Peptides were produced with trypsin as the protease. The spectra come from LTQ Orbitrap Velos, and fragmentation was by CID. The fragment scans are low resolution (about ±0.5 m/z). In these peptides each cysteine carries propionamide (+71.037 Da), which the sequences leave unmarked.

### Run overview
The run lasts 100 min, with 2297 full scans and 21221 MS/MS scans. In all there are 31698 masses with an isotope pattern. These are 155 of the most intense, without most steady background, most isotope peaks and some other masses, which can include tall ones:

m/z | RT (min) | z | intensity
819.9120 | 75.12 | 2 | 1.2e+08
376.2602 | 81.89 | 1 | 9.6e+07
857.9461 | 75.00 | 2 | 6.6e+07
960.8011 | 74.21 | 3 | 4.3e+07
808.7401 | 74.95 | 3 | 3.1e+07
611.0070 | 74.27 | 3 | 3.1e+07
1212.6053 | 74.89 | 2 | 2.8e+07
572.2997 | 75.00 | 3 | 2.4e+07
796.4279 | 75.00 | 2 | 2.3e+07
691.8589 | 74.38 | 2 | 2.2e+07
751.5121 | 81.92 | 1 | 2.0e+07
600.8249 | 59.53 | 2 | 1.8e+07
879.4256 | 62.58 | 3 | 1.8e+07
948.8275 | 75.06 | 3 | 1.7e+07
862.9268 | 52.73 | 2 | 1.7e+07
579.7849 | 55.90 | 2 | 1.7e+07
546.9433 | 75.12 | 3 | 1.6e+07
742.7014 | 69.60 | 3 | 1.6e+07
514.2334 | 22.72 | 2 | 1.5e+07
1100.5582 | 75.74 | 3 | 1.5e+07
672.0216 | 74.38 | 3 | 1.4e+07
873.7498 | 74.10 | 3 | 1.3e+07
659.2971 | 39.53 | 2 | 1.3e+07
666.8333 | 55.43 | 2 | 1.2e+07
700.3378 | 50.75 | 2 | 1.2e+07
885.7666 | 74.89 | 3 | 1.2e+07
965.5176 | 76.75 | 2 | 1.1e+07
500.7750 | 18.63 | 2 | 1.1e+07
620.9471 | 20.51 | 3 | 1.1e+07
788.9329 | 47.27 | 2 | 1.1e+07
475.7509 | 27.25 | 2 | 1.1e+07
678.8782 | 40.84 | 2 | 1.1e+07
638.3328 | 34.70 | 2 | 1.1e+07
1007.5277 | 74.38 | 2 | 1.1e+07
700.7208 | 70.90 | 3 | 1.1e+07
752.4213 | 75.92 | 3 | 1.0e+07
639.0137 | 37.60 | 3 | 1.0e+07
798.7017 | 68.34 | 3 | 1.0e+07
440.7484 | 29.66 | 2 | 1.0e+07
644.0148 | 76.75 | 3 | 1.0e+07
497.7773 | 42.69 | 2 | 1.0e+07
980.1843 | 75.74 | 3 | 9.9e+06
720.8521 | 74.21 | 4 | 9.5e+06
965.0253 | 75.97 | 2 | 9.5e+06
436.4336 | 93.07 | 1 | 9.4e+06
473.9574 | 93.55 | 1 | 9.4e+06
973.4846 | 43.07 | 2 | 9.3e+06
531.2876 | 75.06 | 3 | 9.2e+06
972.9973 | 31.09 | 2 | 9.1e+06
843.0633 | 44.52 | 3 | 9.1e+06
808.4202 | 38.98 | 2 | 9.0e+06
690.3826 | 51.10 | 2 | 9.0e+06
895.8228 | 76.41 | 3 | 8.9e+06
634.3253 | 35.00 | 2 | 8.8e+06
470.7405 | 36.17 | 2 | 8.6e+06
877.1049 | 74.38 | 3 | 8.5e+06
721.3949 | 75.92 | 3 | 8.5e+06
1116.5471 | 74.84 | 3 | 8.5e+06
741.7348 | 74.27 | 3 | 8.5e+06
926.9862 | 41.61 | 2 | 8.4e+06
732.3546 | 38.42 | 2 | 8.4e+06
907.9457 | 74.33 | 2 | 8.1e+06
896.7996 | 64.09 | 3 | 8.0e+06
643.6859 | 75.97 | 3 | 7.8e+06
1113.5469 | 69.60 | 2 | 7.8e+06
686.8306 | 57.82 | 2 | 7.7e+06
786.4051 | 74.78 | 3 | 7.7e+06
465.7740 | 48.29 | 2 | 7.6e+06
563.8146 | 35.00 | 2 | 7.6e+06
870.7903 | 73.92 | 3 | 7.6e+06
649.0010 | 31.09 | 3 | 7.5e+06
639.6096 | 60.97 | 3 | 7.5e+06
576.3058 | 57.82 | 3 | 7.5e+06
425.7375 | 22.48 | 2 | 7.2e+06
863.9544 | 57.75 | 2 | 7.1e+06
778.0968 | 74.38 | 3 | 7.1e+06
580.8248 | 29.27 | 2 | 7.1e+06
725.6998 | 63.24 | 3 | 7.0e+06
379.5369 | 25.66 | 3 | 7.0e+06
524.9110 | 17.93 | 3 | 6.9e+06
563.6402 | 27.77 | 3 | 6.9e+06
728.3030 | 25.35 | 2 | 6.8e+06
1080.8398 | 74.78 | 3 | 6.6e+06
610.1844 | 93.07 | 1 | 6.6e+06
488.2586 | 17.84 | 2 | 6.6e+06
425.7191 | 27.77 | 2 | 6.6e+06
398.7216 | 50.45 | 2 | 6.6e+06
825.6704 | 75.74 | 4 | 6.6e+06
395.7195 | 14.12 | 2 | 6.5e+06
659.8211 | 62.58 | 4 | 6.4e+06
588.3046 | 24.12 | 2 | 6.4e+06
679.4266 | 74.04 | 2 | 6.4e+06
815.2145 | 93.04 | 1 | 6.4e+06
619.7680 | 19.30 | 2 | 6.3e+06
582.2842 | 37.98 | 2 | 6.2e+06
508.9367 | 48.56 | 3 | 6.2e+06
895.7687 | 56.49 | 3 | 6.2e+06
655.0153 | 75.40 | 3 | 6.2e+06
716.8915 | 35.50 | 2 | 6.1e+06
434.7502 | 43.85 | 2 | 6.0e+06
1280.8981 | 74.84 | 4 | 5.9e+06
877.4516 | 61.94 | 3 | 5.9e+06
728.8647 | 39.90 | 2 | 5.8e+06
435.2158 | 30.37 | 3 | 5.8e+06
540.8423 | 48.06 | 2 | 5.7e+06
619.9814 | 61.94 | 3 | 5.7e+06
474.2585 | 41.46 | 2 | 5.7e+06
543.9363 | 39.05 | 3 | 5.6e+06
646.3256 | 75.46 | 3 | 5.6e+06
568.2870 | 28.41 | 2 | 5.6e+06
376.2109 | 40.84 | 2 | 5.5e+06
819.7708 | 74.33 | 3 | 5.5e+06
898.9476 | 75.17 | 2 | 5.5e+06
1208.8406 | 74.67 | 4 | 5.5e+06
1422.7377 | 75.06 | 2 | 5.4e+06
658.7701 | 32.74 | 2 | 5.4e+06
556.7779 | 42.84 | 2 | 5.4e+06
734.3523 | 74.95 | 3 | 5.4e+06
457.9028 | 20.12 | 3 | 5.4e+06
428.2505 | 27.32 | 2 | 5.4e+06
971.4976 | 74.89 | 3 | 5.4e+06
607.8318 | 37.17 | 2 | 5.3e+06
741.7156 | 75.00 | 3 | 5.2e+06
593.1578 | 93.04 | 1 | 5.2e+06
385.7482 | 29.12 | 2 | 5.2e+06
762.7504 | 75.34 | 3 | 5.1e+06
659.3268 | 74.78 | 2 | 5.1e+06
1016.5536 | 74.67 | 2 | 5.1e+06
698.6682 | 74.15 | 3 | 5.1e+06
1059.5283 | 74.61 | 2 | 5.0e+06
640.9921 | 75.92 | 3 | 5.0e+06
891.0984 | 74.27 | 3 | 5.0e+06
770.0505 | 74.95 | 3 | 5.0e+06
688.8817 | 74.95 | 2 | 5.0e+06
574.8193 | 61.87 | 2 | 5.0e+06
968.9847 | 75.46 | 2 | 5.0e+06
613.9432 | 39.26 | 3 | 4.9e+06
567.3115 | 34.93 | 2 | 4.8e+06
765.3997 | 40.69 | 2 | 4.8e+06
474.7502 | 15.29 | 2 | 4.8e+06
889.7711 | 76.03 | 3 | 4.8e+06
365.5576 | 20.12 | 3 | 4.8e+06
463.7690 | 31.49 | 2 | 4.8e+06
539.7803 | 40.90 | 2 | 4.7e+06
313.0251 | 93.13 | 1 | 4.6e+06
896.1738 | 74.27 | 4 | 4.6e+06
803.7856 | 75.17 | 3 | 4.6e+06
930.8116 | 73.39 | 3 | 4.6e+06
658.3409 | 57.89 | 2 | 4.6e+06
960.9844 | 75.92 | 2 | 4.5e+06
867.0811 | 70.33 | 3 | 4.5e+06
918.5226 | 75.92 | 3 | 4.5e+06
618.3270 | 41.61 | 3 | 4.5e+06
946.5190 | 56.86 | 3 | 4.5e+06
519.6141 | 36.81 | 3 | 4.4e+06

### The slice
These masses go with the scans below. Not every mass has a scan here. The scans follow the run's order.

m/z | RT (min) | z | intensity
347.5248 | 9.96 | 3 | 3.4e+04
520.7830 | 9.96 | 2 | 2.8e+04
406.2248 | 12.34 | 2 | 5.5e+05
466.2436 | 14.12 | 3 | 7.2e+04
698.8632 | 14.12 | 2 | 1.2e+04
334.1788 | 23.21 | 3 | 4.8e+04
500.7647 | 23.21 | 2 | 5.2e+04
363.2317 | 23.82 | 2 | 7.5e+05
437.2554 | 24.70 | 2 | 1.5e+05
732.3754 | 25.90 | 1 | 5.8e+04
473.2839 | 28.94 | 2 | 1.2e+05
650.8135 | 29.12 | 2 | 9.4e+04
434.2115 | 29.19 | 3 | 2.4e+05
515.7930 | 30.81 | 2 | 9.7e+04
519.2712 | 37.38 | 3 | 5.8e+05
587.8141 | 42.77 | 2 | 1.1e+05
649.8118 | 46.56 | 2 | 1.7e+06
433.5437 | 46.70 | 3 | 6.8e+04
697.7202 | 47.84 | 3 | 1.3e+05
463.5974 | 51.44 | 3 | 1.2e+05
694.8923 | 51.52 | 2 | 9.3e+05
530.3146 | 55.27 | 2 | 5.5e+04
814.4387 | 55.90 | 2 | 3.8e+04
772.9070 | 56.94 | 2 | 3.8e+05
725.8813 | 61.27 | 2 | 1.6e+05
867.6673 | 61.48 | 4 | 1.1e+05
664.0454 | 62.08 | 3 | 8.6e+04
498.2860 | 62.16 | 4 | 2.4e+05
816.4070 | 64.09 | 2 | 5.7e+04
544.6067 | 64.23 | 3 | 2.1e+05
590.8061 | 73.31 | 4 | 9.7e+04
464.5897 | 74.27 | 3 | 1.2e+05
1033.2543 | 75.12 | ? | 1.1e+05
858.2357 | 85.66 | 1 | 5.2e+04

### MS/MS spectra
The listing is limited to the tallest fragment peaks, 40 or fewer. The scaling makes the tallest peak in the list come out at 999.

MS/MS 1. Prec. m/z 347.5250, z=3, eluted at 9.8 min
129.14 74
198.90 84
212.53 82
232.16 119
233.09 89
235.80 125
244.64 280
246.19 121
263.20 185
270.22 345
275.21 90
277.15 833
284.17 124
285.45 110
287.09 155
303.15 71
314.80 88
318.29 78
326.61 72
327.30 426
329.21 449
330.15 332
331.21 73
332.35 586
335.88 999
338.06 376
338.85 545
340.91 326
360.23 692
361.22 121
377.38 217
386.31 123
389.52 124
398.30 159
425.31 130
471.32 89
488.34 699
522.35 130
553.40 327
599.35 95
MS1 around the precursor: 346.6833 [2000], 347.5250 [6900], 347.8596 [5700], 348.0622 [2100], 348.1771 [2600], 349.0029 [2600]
Best hit: RLGPEQNAR (confidence 99%)
Peaks accounted for:
129.14: a(1)
244.64: y(4)++
246.19: y(2)
270.22: b(2)
277.15: b(5)++
327.30: b(3)
332.35: b(6)-H2O++
360.23: y(3)
361.22: y(3) M+1
377.38: y(7)-H2O++
386.31: y(7)++
389.52: b(7)-H2O++
398.30: b(7)++
471.32: y(4)-NH3
488.34: y(4)
553.40: b(5)
599.35: y(5)-H2O

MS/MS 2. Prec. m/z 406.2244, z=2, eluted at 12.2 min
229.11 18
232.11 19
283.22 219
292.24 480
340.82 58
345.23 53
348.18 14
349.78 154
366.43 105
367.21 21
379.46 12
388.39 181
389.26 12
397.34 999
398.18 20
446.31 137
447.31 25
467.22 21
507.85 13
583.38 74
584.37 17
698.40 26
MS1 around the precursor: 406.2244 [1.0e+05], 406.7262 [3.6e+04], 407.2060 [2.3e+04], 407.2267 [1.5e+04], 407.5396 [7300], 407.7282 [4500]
Best hit: DIHLTGR (confidence 50%)
Peaks accounted for:
229.11: b(2)
283.22: y(5)-H2O++
292.24: y(5)++
348.18: b(3)-H2O
397.34: prec-H2O++
446.31: y(4)
447.31: y(4) M+1
583.38: y(5)
584.37: y(5) M+1

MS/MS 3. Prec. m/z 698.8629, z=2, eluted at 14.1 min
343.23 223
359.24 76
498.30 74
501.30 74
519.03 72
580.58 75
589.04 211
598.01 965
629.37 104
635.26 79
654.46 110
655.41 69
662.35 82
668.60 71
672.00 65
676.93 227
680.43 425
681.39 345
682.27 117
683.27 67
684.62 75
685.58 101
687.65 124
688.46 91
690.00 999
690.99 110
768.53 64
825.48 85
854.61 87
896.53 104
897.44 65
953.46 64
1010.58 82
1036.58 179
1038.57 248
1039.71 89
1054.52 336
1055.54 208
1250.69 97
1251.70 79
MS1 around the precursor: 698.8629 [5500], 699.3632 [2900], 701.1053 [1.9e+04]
Best hit: SDRPSPQGAGTPVK (confidence 99%)
Peaks accounted for:
343.23: y(3)
359.24: b(3)
501.30: y(5)
589.04: y(12)-H2O++
598.01: y(12)++
629.37: y(7)
690.00: prec-H2O++
768.53: b(7)
825.48: b(8)
854.61: y(9)
896.53: b(9)
897.44: b(9) M+1
953.46: b(10)
1036.58: b(11)-H2O
1038.57: y(11)
1039.71: y(11) M+1
1054.52: b(11)
1055.54: b(11) M+1
1250.69: b(13)
1251.70: b(13) M+1

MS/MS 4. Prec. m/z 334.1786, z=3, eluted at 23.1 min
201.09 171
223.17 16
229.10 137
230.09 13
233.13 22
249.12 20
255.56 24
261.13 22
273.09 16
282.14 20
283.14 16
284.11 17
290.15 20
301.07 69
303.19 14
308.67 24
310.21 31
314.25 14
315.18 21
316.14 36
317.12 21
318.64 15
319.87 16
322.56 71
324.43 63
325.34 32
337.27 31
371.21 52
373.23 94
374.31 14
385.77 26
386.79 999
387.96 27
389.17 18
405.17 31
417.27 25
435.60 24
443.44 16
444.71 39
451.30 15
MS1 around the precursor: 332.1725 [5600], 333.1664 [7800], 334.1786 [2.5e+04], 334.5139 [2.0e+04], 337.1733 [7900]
Best hit: DLVYHPTR (confidence 98%)
Peaks accounted for:
201.09: a(2)
229.10: b(2)
373.23: y(3)
374.31: y(3) M+1
386.79: y(6)++

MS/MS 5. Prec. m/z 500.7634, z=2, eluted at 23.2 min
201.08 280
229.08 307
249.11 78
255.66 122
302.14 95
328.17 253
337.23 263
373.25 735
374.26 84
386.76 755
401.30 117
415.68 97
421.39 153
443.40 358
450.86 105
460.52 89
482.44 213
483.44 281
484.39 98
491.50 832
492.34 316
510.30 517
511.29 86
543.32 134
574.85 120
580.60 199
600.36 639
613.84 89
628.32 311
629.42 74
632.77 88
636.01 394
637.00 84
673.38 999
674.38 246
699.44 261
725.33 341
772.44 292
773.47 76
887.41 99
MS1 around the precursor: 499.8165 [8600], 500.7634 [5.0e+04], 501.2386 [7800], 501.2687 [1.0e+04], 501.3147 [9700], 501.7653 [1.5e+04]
Same neutral mass as scan 4, in a different charge state and at about the same time. Shared peaks include scan 4's b(2), y(3) and y(6)++.
Best hit: DLVYHPTR (confidence 99%)
Peaks accounted for:
201.08: a(2)
229.08: b(2)
255.66: y(4)++
328.17: b(3)
337.23: y(5)++
373.25: y(3)
374.26: y(3) M+1
386.76: y(6)++
443.40: y(7)++
491.50: prec-H2O++
510.30: y(4)
511.29: y(4) M+1
628.32: b(5)
629.42: b(5) M+1
673.38: y(5)
674.38: y(5) M+1
725.33: b(6)
772.44: y(6)
773.47: y(6) M+1

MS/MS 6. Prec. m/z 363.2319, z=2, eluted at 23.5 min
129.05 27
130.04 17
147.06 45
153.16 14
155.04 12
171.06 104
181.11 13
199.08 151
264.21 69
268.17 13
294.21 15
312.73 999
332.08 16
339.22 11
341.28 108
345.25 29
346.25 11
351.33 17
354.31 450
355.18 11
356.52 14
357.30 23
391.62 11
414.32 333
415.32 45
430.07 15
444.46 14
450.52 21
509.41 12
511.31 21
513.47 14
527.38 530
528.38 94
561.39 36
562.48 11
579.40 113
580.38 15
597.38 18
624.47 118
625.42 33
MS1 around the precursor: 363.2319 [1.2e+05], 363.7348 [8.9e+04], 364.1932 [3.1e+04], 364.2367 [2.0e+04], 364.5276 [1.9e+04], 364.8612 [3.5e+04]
Best hit: TPIGPLK (confidence 90%)
Peaks accounted for:
129.05: y(1)-H2O
147.06: y(1)
171.06: a(2)
199.08: b(2)
264.21: y(5)++
312.73: y(6)++
341.28: a(4)
354.31: prec-H2O++
357.30: y(3)
414.32: y(4)
415.32: y(4) M+1
527.38: y(5)
528.38: y(5) M+1
561.39: b(6)-H2O
562.48: b(6)-H2O M+1
579.40: b(6)
580.38: b(6) M+1
624.47: y(6)
625.42: y(6) M+1

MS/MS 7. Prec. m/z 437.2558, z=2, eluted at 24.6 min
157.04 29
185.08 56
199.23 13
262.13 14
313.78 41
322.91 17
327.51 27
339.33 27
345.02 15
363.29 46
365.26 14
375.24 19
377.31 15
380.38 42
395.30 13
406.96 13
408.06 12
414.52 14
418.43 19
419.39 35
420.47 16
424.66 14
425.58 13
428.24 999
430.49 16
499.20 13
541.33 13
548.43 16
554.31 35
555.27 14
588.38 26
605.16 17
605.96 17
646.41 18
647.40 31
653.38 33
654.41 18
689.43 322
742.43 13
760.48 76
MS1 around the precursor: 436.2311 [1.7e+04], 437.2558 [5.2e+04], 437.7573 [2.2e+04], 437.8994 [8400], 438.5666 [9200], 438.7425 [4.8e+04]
Best hit: IATNVLDK (confidence 98%)
Peaks accounted for:
157.04: a(2)
185.08: b(2)
428.24: prec-H2O++
588.38: y(5)
689.43: y(6)
760.48: y(7)

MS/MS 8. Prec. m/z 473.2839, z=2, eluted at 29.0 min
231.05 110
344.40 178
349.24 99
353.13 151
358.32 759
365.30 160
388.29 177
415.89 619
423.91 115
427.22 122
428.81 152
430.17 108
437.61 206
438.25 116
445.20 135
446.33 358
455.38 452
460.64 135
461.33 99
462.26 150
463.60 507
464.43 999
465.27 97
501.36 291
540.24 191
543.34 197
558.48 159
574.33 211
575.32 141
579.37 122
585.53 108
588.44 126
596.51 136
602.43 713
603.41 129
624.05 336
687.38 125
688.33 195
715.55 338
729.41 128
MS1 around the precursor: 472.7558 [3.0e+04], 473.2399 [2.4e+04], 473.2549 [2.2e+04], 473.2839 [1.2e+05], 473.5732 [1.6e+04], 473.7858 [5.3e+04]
Best hit: DDLTLIKK (confidence 99%)
Peaks accounted for:
231.05: b(2)
358.32: y(6)++
388.29: y(3)
415.89: y(7)++
427.22: b(4)-H2O
445.20: b(4)
464.43: prec-H2O++
501.36: y(4)
540.24: b(5)-H2O
602.43: y(5)
603.41: y(5) M+1
715.55: y(6)

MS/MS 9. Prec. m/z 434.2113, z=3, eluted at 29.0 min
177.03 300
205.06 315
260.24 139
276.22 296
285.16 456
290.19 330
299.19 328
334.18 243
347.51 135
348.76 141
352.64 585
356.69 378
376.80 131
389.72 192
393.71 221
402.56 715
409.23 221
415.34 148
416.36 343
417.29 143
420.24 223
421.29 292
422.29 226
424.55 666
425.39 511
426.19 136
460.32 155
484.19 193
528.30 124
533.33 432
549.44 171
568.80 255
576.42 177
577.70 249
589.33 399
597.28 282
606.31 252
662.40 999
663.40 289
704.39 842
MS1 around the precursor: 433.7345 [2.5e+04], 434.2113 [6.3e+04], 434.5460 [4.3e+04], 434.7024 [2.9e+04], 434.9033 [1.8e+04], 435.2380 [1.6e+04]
Best hit: GHMASLDEDVVK (confidence 99%)
Peaks accounted for:
177.03: b(2)-H2O
299.19: b(6)++
352.64: y(6)++
356.69: b(7)++
409.23: y(7)++
415.34: y(11)+++
421.29: b(8)++
460.32: y(4)
484.19: b(5)
528.30: b(10)++
568.80: b(11)-H2O++
577.70: b(11)++
589.33: y(5)
597.28: b(6)
704.39: y(6)

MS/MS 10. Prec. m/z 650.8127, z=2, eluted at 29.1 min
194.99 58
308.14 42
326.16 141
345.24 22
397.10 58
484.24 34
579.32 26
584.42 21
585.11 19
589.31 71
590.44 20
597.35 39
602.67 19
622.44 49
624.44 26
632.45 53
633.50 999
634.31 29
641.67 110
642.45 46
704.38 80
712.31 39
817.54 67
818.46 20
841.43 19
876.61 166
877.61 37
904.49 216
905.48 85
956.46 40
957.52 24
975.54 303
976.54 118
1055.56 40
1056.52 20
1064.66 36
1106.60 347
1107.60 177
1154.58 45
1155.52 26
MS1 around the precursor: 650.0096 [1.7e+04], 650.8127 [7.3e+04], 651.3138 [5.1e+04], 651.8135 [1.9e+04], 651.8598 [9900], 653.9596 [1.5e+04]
The same neutral mass as scan 9, at another charge and at about the same time. Recurring here: scan 9's b(5), b(6), y(5) and y(6).
Best hit: GHMASLDEDVVK (confidence 99%)
Peaks accounted for:
194.99: b(2)
308.14: b(3)-H2O
326.16: b(3)
345.24: y(3)
397.10: b(4)
484.24: b(5)
579.32: b(6)-H2O
589.31: y(5)
590.44: y(5) M+1
597.35: b(6)
622.44: y(11)++
641.67: prec-H2O++
704.38: y(6)
712.31: b(7)
817.54: y(7)
818.46: y(7) M+1
841.43: b(8)
904.49: y(8)
905.48: y(8) M+1
956.46: b(9)
975.54: y(9)
976.54: y(9) M+1
1055.56: b(10)
1056.52: b(10) M+1
1106.60: y(10)
1107.60: y(10) M+1
1154.58: b(11)
1155.52: b(11) M+1

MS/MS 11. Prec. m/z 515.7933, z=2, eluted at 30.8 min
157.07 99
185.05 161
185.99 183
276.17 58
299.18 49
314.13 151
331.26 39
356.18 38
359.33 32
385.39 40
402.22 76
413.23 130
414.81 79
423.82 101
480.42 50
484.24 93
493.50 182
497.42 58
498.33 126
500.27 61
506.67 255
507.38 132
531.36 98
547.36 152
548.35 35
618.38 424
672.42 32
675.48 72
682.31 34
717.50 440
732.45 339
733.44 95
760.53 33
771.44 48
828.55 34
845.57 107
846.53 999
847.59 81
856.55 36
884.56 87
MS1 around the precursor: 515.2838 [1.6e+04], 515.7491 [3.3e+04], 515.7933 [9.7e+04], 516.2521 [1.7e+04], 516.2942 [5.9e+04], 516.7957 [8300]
Best hit: AIEVSEAAIK (confidence 99%)
Peaks accounted for:
157.07: a(2)
185.05: b(2)
314.13: b(3)
331.26: y(3)
359.33: y(7)++
402.22: y(4)
413.23: b(4)
423.82: y(8)++
480.42: y(9)++
500.27: b(5)
506.67: prec-H2O++
531.36: y(5)
618.38: y(6)
672.42: a(7)
682.31: b(7)-H2O
717.50: y(7)
771.44: b(8)
828.55: y(8)-H2O
846.53: y(8)
847.59: y(8) M+1
856.55: a(9)
884.56: b(9)

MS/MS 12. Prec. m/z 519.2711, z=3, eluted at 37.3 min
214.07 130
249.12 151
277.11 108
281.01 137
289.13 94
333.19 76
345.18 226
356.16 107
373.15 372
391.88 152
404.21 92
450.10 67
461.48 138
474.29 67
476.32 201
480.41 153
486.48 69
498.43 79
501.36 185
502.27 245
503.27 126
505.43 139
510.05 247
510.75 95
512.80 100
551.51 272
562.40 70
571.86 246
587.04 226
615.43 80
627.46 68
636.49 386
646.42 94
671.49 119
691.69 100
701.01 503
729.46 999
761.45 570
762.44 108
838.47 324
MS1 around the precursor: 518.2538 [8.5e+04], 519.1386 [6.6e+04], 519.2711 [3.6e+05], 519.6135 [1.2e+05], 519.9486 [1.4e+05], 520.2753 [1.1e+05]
Best hit: unassigned

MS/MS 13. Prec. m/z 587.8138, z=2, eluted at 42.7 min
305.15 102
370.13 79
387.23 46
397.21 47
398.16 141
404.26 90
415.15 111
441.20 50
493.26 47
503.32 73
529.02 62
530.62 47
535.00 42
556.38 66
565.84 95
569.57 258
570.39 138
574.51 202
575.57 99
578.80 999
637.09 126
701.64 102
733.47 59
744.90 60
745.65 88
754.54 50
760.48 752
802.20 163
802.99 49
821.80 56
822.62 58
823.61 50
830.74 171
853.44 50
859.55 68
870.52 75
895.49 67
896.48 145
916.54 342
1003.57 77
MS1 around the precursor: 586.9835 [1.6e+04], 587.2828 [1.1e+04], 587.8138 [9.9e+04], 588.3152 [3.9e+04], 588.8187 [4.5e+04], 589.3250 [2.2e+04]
Best hit: NGSGVWAVVSAK (confidence 99%)
Peaks accounted for:
305.15: y(3)
397.21: b(5)-H2O
398.16: b(5)-NH3
404.26: y(4)
415.15: b(5)
503.32: y(5)
556.38: y(6)-H2O
574.51: y(6)
575.57: y(6) M+1
578.80: prec-H2O++
760.48: y(7)
853.44: b(9)-NH3
859.55: y(8)
870.52: b(9)
916.54: y(9)
1003.57: y(10)

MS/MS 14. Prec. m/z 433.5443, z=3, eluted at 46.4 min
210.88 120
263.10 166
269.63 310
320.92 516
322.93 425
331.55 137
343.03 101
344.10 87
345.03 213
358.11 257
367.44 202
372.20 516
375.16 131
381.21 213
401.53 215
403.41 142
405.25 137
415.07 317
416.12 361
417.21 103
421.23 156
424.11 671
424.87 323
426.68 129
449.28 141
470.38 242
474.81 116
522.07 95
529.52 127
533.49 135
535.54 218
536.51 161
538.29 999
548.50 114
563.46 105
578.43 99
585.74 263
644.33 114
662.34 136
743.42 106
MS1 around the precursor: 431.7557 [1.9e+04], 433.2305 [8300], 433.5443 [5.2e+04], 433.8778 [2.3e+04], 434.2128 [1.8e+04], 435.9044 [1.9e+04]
Best hit: GASWYPVYEAR (confidence 99%)
Peaks accounted for:
269.63: y(4)++
322.93: b(6)-H2O++
331.55: b(6)++
372.20: b(7)-H2O++
375.16: y(3)
381.21: b(7)++
449.28: y(7)++
538.29: y(4)
585.74: y(9)++
662.34: b(6)

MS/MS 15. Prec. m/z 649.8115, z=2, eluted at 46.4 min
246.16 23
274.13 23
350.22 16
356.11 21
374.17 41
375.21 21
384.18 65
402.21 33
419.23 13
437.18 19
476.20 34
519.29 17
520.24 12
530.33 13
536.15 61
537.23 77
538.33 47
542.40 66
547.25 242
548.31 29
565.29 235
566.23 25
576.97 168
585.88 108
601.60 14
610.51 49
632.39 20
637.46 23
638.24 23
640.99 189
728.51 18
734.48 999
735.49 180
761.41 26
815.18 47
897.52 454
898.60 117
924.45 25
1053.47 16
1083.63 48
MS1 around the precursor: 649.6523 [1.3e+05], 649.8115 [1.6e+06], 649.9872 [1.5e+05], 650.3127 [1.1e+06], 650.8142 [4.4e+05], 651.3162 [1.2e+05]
Same neutral mass as scan 14, in a different charge state and at about the same time. The peaks in common include scan 14's y(3), y(4) and y(9)++.
Best hit: GASWYPVYEAR (confidence 99%)
Peaks accounted for:
246.16: y(2)
374.17: a(4)
375.21: y(3)
384.18: b(4)-H2O
402.21: b(4)
537.23: a(5)
538.33: y(4)
542.40: y(8)++
547.25: b(5)-H2O
565.29: b(5)
566.23: b(5) M+1
576.97: y(9)-H2O++
585.88: y(9)++
637.46: y(5)
640.99: prec-H2O++
734.48: y(6)
735.49: y(6) M+1
761.41: b(7)
897.52: y(7)
898.60: y(7) M+1
924.45: b(8)
1053.47: b(9)
1083.63: y(8)

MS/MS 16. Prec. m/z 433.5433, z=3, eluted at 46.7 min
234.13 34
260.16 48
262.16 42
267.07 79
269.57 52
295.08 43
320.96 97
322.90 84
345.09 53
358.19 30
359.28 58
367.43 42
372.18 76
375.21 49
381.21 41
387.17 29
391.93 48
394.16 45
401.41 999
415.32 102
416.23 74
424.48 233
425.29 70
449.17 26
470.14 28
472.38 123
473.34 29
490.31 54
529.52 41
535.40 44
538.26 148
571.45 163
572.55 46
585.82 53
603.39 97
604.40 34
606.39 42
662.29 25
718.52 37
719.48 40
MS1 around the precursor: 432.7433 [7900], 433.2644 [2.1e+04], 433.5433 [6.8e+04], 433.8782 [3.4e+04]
The same neutral mass as scan 15, in a different charge state and at about the same time. Shared peaks include scan 15's y(3), y(4) and y(9)++.
Best hit: GASWYPVYEAR (confidence 90%)
Peaks accounted for:
322.90: b(6)-H2O++
375.21: y(3)
538.26: y(4)
585.82: y(9)++
662.29: b(6)

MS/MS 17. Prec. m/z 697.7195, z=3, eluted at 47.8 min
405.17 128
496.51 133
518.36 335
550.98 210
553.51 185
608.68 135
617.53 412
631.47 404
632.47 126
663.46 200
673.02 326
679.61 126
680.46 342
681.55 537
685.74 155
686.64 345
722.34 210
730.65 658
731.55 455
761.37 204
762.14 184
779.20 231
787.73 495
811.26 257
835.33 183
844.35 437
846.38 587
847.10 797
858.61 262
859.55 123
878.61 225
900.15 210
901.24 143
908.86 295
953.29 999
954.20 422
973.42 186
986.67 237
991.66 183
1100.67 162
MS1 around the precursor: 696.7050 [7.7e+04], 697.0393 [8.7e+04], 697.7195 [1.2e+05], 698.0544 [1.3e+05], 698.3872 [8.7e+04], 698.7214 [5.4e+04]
Best hit: IVEHIASQLNQQVILEEK (confidence 99%)
Peaks accounted for:
405.17: y(3)
496.51: b(9)++
518.36: y(4)
550.98: y(9)++
553.51: b(10)++
617.53: b(11)++
631.47: y(5)
632.47: y(5) M+1
663.46: b(6)
681.55: b(12)++
730.65: y(6)
787.73: b(14)++
844.35: b(15)++
858.61: y(7)
859.55: y(7) M+1
878.61: b(8)
908.86: b(16)++
973.42: b(17)++
986.67: y(8)
991.66: b(9)
1100.67: y(9)

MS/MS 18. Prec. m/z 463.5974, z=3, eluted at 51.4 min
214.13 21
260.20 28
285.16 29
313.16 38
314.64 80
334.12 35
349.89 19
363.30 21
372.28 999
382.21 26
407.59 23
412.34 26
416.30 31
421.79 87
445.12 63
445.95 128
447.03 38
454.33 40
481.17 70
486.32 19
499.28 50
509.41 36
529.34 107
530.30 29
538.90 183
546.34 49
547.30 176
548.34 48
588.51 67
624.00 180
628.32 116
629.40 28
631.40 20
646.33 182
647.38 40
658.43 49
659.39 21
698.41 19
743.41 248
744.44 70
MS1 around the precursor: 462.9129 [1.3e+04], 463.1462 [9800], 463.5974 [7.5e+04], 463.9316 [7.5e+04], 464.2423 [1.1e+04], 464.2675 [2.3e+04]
Best hit: AAAVVSFPVSAELK (confidence 99%)
Peaks accounted for:
214.13: b(3)
260.20: y(2)
285.16: a(4)
313.16: b(4)
314.64: b(7)-H2O++
372.28: y(7)++ or b(8)++
412.34: b(5)
421.79: b(9)++
445.95: y(8)++
499.28: b(6)
529.34: y(5)-H2O
538.90: y(10)++
547.30: y(5)
548.34: y(5) M+1
588.51: y(11)++
624.00: y(12)++
628.32: y(6)-H2O or b(7)-H2O
646.33: y(6) or b(7)
743.41: y(7) or b(8)

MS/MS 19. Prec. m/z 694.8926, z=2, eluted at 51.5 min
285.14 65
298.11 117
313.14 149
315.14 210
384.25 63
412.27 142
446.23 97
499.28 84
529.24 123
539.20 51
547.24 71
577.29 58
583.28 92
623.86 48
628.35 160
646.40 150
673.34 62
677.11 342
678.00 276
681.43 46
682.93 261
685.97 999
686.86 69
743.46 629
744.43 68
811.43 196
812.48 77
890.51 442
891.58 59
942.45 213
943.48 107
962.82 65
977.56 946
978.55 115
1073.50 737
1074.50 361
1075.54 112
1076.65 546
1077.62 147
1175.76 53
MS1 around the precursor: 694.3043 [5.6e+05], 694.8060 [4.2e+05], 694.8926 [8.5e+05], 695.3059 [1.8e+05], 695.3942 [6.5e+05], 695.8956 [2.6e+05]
The same neutral mass as scan 18, at another charge and at about the same time. Shared peaks include that scan's b(4), b(5), b(6), y(5), y(8)++ and y(12)++.
Best hit: AAAVVSFPVSAELK (confidence 99%)
Peaks accounted for:
285.14: a(4)
313.14: b(4)
384.25: a(5)
412.27: b(5)
446.23: y(8)++
499.28: b(6)
529.24: y(5)-H2O
547.24: y(5)
623.86: y(12)++
628.35: b(7)-H2O or y(6)-H2O
646.40: y(6) or b(7)
685.97: prec-H2O++
743.46: y(7)
744.43: y(7) M+1
890.51: y(8)
891.58: y(8) M+1
977.56: y(9)
978.55: y(9) M+1
1076.65: y(10)
1077.62: y(10) M+1
1175.76: y(11)

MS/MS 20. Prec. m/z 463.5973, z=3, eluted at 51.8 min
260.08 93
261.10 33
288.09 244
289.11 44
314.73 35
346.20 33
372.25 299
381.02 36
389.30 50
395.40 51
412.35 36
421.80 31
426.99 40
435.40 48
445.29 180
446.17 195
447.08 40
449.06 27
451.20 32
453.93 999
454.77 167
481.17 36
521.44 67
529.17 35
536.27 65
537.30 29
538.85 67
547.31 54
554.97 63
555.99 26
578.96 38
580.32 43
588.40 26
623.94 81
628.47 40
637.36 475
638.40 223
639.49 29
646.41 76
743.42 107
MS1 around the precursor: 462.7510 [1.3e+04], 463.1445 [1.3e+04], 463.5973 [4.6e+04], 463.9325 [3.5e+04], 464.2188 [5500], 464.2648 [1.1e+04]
Same precursor as scan 18 and at about the same time. The peaks in common include that scan's b(5), b(9)++, y(2), y(5), y(8)++, y(10)++, y(11)++ and y(12)++.
Best hit: AAAVVSFPVSAELK (confidence 99%)
Peaks accounted for:
260.08: y(2)
389.30: y(3)
412.35: b(5)
421.80: b(9)++
446.17: y(8)++
538.85: y(10)++
547.31: y(5)
588.40: y(11)++
623.94: y(12)++
743.42: y(7) or b(8)

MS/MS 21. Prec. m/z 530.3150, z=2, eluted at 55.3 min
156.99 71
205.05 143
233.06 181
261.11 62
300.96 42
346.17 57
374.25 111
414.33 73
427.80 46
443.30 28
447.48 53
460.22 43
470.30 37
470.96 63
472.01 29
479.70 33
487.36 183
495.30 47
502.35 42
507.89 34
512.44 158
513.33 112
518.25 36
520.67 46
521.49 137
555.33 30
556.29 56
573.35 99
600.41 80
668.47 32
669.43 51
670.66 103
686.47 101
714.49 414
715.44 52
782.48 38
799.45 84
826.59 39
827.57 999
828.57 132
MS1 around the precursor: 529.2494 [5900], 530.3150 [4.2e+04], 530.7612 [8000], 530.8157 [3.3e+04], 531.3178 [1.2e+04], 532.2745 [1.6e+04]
Best hit: TMINILLNK (confidence 99%)
Peaks accounted for:
205.05: a(2)
233.06: b(2)
261.11: y(2)
346.17: b(3)
374.25: y(3)
414.33: y(7)++
443.30: b(4)-NH3
460.22: b(4)
470.30: y(4)-NH3
487.36: y(4)
521.49: prec-H2O++
555.33: b(5)-H2O
556.29: b(5)-NH3
573.35: b(5)
600.41: y(5)
668.47: b(6)-H2O
669.43: b(6)-NH3
686.47: b(6)
714.49: y(6)
715.44: y(6) M+1
782.48: b(7)-NH3
799.45: b(7)
827.57: y(7)
828.57: y(7) M+1

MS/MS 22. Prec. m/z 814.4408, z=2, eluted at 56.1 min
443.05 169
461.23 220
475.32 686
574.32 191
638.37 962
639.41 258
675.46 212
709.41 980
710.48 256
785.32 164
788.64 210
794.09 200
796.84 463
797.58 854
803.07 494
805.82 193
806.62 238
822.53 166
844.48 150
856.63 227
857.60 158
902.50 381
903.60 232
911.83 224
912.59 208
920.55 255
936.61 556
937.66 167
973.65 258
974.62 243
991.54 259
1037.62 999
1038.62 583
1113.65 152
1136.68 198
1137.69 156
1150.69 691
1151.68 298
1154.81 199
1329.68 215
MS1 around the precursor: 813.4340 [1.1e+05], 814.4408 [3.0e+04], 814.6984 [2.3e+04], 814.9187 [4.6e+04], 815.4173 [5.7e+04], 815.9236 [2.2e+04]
Best hit: unknown

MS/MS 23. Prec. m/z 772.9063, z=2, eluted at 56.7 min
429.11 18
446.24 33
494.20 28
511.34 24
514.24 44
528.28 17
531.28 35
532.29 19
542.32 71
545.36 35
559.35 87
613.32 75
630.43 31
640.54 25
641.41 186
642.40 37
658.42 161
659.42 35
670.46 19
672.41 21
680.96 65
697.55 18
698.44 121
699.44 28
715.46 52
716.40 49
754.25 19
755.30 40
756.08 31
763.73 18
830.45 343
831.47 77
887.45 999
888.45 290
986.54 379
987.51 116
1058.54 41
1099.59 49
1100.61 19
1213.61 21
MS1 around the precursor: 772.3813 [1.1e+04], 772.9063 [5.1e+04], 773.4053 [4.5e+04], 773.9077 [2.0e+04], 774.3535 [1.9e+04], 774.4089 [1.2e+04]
Best hit: LAFNLVGPSNDLER (confidence 99%)
Peaks accounted for:
446.24: b(4)
514.24: y(4)-H2O
531.28: a(5)
532.29: y(4)
542.32: b(5)-NH3
559.35: b(5)
630.43: a(6)
640.54: b(6)-H2O
641.41: b(6)-NH3
642.40: b(6)-NH3 M+1
658.42: b(6)
659.42: b(6) M+1
680.96: y(12)++
698.44: b(7)-NH3
699.44: b(7)-NH3 M+1
715.46: b(7)
830.45: y(7)
831.47: y(7) M+1
887.45: y(8)
888.45: y(8) M+1
986.54: y(9)
987.51: y(9) M+1
1099.59: y(10)
1213.61: y(11)

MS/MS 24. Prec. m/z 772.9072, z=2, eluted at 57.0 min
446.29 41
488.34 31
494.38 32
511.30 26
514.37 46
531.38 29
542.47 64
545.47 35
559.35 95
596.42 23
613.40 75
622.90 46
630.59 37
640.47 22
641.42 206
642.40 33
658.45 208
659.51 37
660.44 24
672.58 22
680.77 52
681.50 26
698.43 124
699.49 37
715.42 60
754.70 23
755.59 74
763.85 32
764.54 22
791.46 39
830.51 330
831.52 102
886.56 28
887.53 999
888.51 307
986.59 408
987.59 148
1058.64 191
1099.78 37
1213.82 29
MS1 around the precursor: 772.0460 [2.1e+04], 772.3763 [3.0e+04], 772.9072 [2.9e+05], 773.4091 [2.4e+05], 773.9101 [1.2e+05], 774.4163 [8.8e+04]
The same precursor as scan 23 and at about the same time. Shared peaks include scan 23's b(4), b(5), b(6), y(7), y(8), y(9) and y(10).
Best hit: LAFNLVGPSNDLER (confidence 90%)
Peaks accounted for:
446.29: b(4)
514.37: y(4)-H2O
531.38: a(5)
542.47: b(5)-NH3
559.35: b(5)
630.59: a(6)
640.47: b(6)-H2O
641.42: b(6)-NH3
642.40: b(6)-NH3 M+1
658.45: b(6)
659.51: b(6) M+1
698.43: b(7)-NH3
699.49: b(7)-NH3 M+1
830.51: y(7)
831.52: y(7) M+1
887.53: y(8)
888.51: y(8) M+1
986.59: y(9)
987.59: y(9) M+1
1099.78: y(10)

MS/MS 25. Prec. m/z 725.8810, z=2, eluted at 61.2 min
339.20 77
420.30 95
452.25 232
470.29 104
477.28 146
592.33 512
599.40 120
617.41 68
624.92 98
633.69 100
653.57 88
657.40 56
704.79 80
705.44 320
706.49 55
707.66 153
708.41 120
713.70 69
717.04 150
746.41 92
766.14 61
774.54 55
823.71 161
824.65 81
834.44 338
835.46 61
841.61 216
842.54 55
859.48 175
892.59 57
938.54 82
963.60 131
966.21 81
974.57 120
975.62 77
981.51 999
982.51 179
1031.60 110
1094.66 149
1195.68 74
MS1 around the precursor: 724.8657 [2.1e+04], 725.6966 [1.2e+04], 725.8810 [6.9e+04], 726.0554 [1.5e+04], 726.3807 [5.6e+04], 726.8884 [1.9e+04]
Best hit: ALATIFELN(+0.98)GSASR (confidence 99%)
Peaks accounted for:
339.20: b(4)-H2O
420.30: y(4)
452.25: b(5)-H2O
470.29: b(5)
477.28: y(5)
592.33: y(6)
599.40: b(6)-H2O
617.41: b(6)
624.92: y(12)-H2O++
705.44: y(7)
706.49: y(7) M+1
717.04: prec-H2O++
746.41: b(7)
834.44: y(8)
835.46: y(8) M+1
841.61: b(8)-H2O
859.48: b(8)
974.57: b(9)
975.62: b(9) M+1
981.51: y(9)
982.51: y(9) M+1
1031.60: b(10)
1094.66: y(10)
1195.68: y(11)

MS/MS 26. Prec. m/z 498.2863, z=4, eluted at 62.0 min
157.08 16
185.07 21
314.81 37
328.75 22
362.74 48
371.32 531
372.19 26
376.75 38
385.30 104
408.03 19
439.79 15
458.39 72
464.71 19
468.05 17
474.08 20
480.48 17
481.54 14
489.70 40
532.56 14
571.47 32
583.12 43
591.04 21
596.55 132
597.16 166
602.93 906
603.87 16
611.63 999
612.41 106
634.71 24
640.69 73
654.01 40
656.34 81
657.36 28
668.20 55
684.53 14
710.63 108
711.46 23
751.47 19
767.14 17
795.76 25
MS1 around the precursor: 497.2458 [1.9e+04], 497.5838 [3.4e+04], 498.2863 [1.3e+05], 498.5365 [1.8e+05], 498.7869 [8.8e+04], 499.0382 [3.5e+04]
Best hit: ALGHNYIGTEHLLLGLIR (confidence 99%)
Peaks accounted for:
185.07: b(2)
328.75: b(6)++
385.30: b(7)++
458.39: y(4)
571.47: y(5)
583.12: y(10)++
602.93: y(16)+++
611.63: y(11)++
654.01: b(12)++
656.34: b(6)
657.36: b(6) M+1
668.20: y(12)++
710.63: b(13)++
795.76: b(15)++

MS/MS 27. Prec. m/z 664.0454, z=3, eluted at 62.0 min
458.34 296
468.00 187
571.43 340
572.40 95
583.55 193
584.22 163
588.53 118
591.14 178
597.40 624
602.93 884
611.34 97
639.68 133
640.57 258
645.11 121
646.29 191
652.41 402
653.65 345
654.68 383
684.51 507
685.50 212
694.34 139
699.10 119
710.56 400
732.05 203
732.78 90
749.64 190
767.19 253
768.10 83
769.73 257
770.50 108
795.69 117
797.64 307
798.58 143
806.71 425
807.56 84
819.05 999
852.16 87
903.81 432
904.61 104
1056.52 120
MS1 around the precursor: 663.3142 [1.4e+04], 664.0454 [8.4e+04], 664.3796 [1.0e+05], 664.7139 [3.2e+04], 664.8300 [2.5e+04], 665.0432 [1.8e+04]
The same neutral mass as scan 26, at another charge and at about the same time. Recurring here: scan 26's b(13)++, b(15)++, y(4), y(5) and y(11)++.
Best hit: ALGHNYIGTEHLLLGLIR (confidence 99%)
Peaks accounted for:
458.34: y(4)
571.43: y(5)
572.40: y(5) M+1
588.53: b(11)-H2O++
597.40: b(11)++
611.34: y(11)++
640.57: y(17)+++
684.51: y(6)
685.50: y(6) M+1
710.56: b(13)++
749.64: y(13)++
767.19: b(14)++
795.69: b(15)++
797.64: y(7)
798.58: y(7) M+1
806.71: y(14)++
852.16: b(16)++
903.81: y(16)++
1056.52: b(10)

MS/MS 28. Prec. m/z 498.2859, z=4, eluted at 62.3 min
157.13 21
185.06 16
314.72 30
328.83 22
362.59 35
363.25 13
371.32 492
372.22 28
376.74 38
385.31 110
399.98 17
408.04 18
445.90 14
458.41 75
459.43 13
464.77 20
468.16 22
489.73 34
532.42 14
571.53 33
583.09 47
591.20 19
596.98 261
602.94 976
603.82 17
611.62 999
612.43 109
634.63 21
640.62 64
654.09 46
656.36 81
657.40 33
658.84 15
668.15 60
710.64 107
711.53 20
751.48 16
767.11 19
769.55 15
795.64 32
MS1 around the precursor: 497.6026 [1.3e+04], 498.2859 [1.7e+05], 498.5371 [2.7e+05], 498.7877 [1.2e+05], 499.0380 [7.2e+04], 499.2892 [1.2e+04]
Same neutral mass as scan 27, at another charge and at about the same time. Shared peaks include that scan's b(13)++, b(15)++, y(4), y(5), y(11)++ and y(17)+++.
Best hit: ALGHNYIGTEHLLLGLIR (confidence 99%)
Peaks accounted for:
328.83: b(6)++
385.31: b(7)++
458.41: y(4)
459.43: y(4) M+1
571.53: y(5)
583.09: y(10)++
596.98: y(16)-H2O+++ or b(11)++
602.94: y(16)+++
611.62: y(11)++
640.62: y(17)+++
654.09: b(12)++
656.36: b(6)
657.40: b(6) M+1
668.15: y(12)++
710.64: b(13)++
795.64: b(15)++

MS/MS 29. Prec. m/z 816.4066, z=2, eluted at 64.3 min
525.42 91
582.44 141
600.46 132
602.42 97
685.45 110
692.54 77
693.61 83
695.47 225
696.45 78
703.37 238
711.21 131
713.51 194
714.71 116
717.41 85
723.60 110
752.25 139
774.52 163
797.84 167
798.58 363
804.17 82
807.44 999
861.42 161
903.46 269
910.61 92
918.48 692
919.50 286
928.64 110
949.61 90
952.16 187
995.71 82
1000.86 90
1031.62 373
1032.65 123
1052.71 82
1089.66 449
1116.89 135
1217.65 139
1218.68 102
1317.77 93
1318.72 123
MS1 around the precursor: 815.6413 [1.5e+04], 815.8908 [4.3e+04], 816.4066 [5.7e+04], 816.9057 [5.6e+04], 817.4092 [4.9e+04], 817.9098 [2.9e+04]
Best hit: EGKDIWWDDLVAGK (confidence 99%)
Peaks accounted for:
525.42: b(5)-H2O
602.42: y(6)
711.21: b(6)-H2O
717.41: y(7)
723.60: y(12)++
807.44: prec-H2O++
903.46: y(8)
1089.66: y(9)
1317.77: y(11)

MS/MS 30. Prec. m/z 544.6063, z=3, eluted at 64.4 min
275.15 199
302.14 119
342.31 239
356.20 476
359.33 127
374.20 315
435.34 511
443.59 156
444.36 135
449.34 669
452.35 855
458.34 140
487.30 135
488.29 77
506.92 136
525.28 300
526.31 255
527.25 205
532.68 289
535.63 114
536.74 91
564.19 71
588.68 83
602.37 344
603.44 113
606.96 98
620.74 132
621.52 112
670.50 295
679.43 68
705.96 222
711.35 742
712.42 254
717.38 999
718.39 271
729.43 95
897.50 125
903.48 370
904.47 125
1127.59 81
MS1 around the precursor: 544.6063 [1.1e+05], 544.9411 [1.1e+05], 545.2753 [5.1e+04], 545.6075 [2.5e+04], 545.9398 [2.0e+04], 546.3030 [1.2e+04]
The same neutral mass as scan 29, in a different charge state and at about the same time. The peaks in common include scan 29's y(6), y(7) and y(8).
Best hit: EGKDIWWDDLVAGK (confidence 90%)
Peaks accounted for:
275.15: y(3)
356.20: y(4)-H2O
359.33: y(7)++
374.20: y(4)
449.34: b(7)-H2O++
452.35: y(8)++
458.34: b(7)++
487.30: y(5)
506.92: b(8)-H2O++
525.28: b(5)-H2O
564.19: b(9)-H2O++
602.37: y(6)
603.44: y(6) M+1
620.74: b(10)-H2O++
670.50: b(11)-H2O++
679.43: b(11)++
705.96: b(12)-H2O++
711.35: b(6)-H2O
712.42: b(6)-H2O M+1
717.38: y(7)
718.39: y(7) M+1
729.43: b(6)
903.48: y(8)
904.47: y(8) M+1

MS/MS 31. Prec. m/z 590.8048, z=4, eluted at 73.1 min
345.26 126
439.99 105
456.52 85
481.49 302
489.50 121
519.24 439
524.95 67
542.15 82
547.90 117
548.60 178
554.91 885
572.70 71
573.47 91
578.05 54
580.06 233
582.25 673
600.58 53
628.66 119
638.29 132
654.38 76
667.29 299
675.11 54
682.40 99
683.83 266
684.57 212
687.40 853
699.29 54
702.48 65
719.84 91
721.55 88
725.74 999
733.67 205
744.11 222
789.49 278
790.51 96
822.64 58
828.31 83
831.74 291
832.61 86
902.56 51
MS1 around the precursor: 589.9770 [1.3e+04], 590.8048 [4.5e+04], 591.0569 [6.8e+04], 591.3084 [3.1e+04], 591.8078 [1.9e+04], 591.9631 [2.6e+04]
Best hit: WDFLHPVVPTEHLSIEDLGR (confidence 95%)
Peaks accounted for:
345.26: y(3)
456.52: y(12)+++
489.50: y(13)+++
524.95: b(13)+++
554.91: y(15)+++
600.58: y(16)+++
638.29: y(17)+++
683.83: y(12)++
687.40: y(18)+++
699.29: b(5)
702.48: y(6)
725.74: y(19)+++
733.67: y(13)++
789.49: y(7)
790.51: y(7) M+1
822.64: y(15)-H2O++
831.74: y(15)++
902.56: y(8)

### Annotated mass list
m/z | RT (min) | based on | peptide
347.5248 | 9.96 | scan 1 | RLGPEQNAR
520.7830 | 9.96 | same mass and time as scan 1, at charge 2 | RLGPEQNAR
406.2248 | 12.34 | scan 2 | DIHLTGR (uncertain)
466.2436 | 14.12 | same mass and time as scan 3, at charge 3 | SDRPSPQGAGTPVK
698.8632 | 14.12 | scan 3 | SDRPSPQGAGTPVK
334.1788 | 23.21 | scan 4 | DLVYHPTR
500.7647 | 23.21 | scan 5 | DLVYHPTR
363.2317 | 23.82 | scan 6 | TPIGPLK
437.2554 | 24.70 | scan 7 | IATNVLDK
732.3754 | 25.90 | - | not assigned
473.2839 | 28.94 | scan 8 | DDLTLIKK
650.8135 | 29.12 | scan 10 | GHMASLDEDVVK
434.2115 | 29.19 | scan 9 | GHMASLDEDVVK
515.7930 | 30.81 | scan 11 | AIEVSEAAIK
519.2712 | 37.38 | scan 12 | not assigned
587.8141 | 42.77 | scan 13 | NGSGVWAVVSAK
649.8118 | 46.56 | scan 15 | GASWYPVYEAR
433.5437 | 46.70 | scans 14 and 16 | GASWYPVYEAR
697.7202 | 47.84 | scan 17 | IVEHIASQLNQQVILEEK
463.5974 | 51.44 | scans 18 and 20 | AAAVVSFPVSAELK
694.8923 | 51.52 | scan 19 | AAAVVSFPVSAELK
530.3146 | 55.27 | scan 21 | TMINILLNK
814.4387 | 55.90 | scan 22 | not assigned
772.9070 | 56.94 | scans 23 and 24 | LAFNLVGPSNDLER
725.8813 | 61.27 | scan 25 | ALATIFELN(+0.98)GSASR
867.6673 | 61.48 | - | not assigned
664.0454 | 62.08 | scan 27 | ALGHNYIGTEHLLLGLIR
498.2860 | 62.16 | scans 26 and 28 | ALGHNYIGTEHLLLGLIR
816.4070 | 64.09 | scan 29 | EGKDIWWDDLVAGK
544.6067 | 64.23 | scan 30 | EGKDIWWDDLVAGK
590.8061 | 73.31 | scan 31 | WDFLHPVVPTEHLSIEDLGR
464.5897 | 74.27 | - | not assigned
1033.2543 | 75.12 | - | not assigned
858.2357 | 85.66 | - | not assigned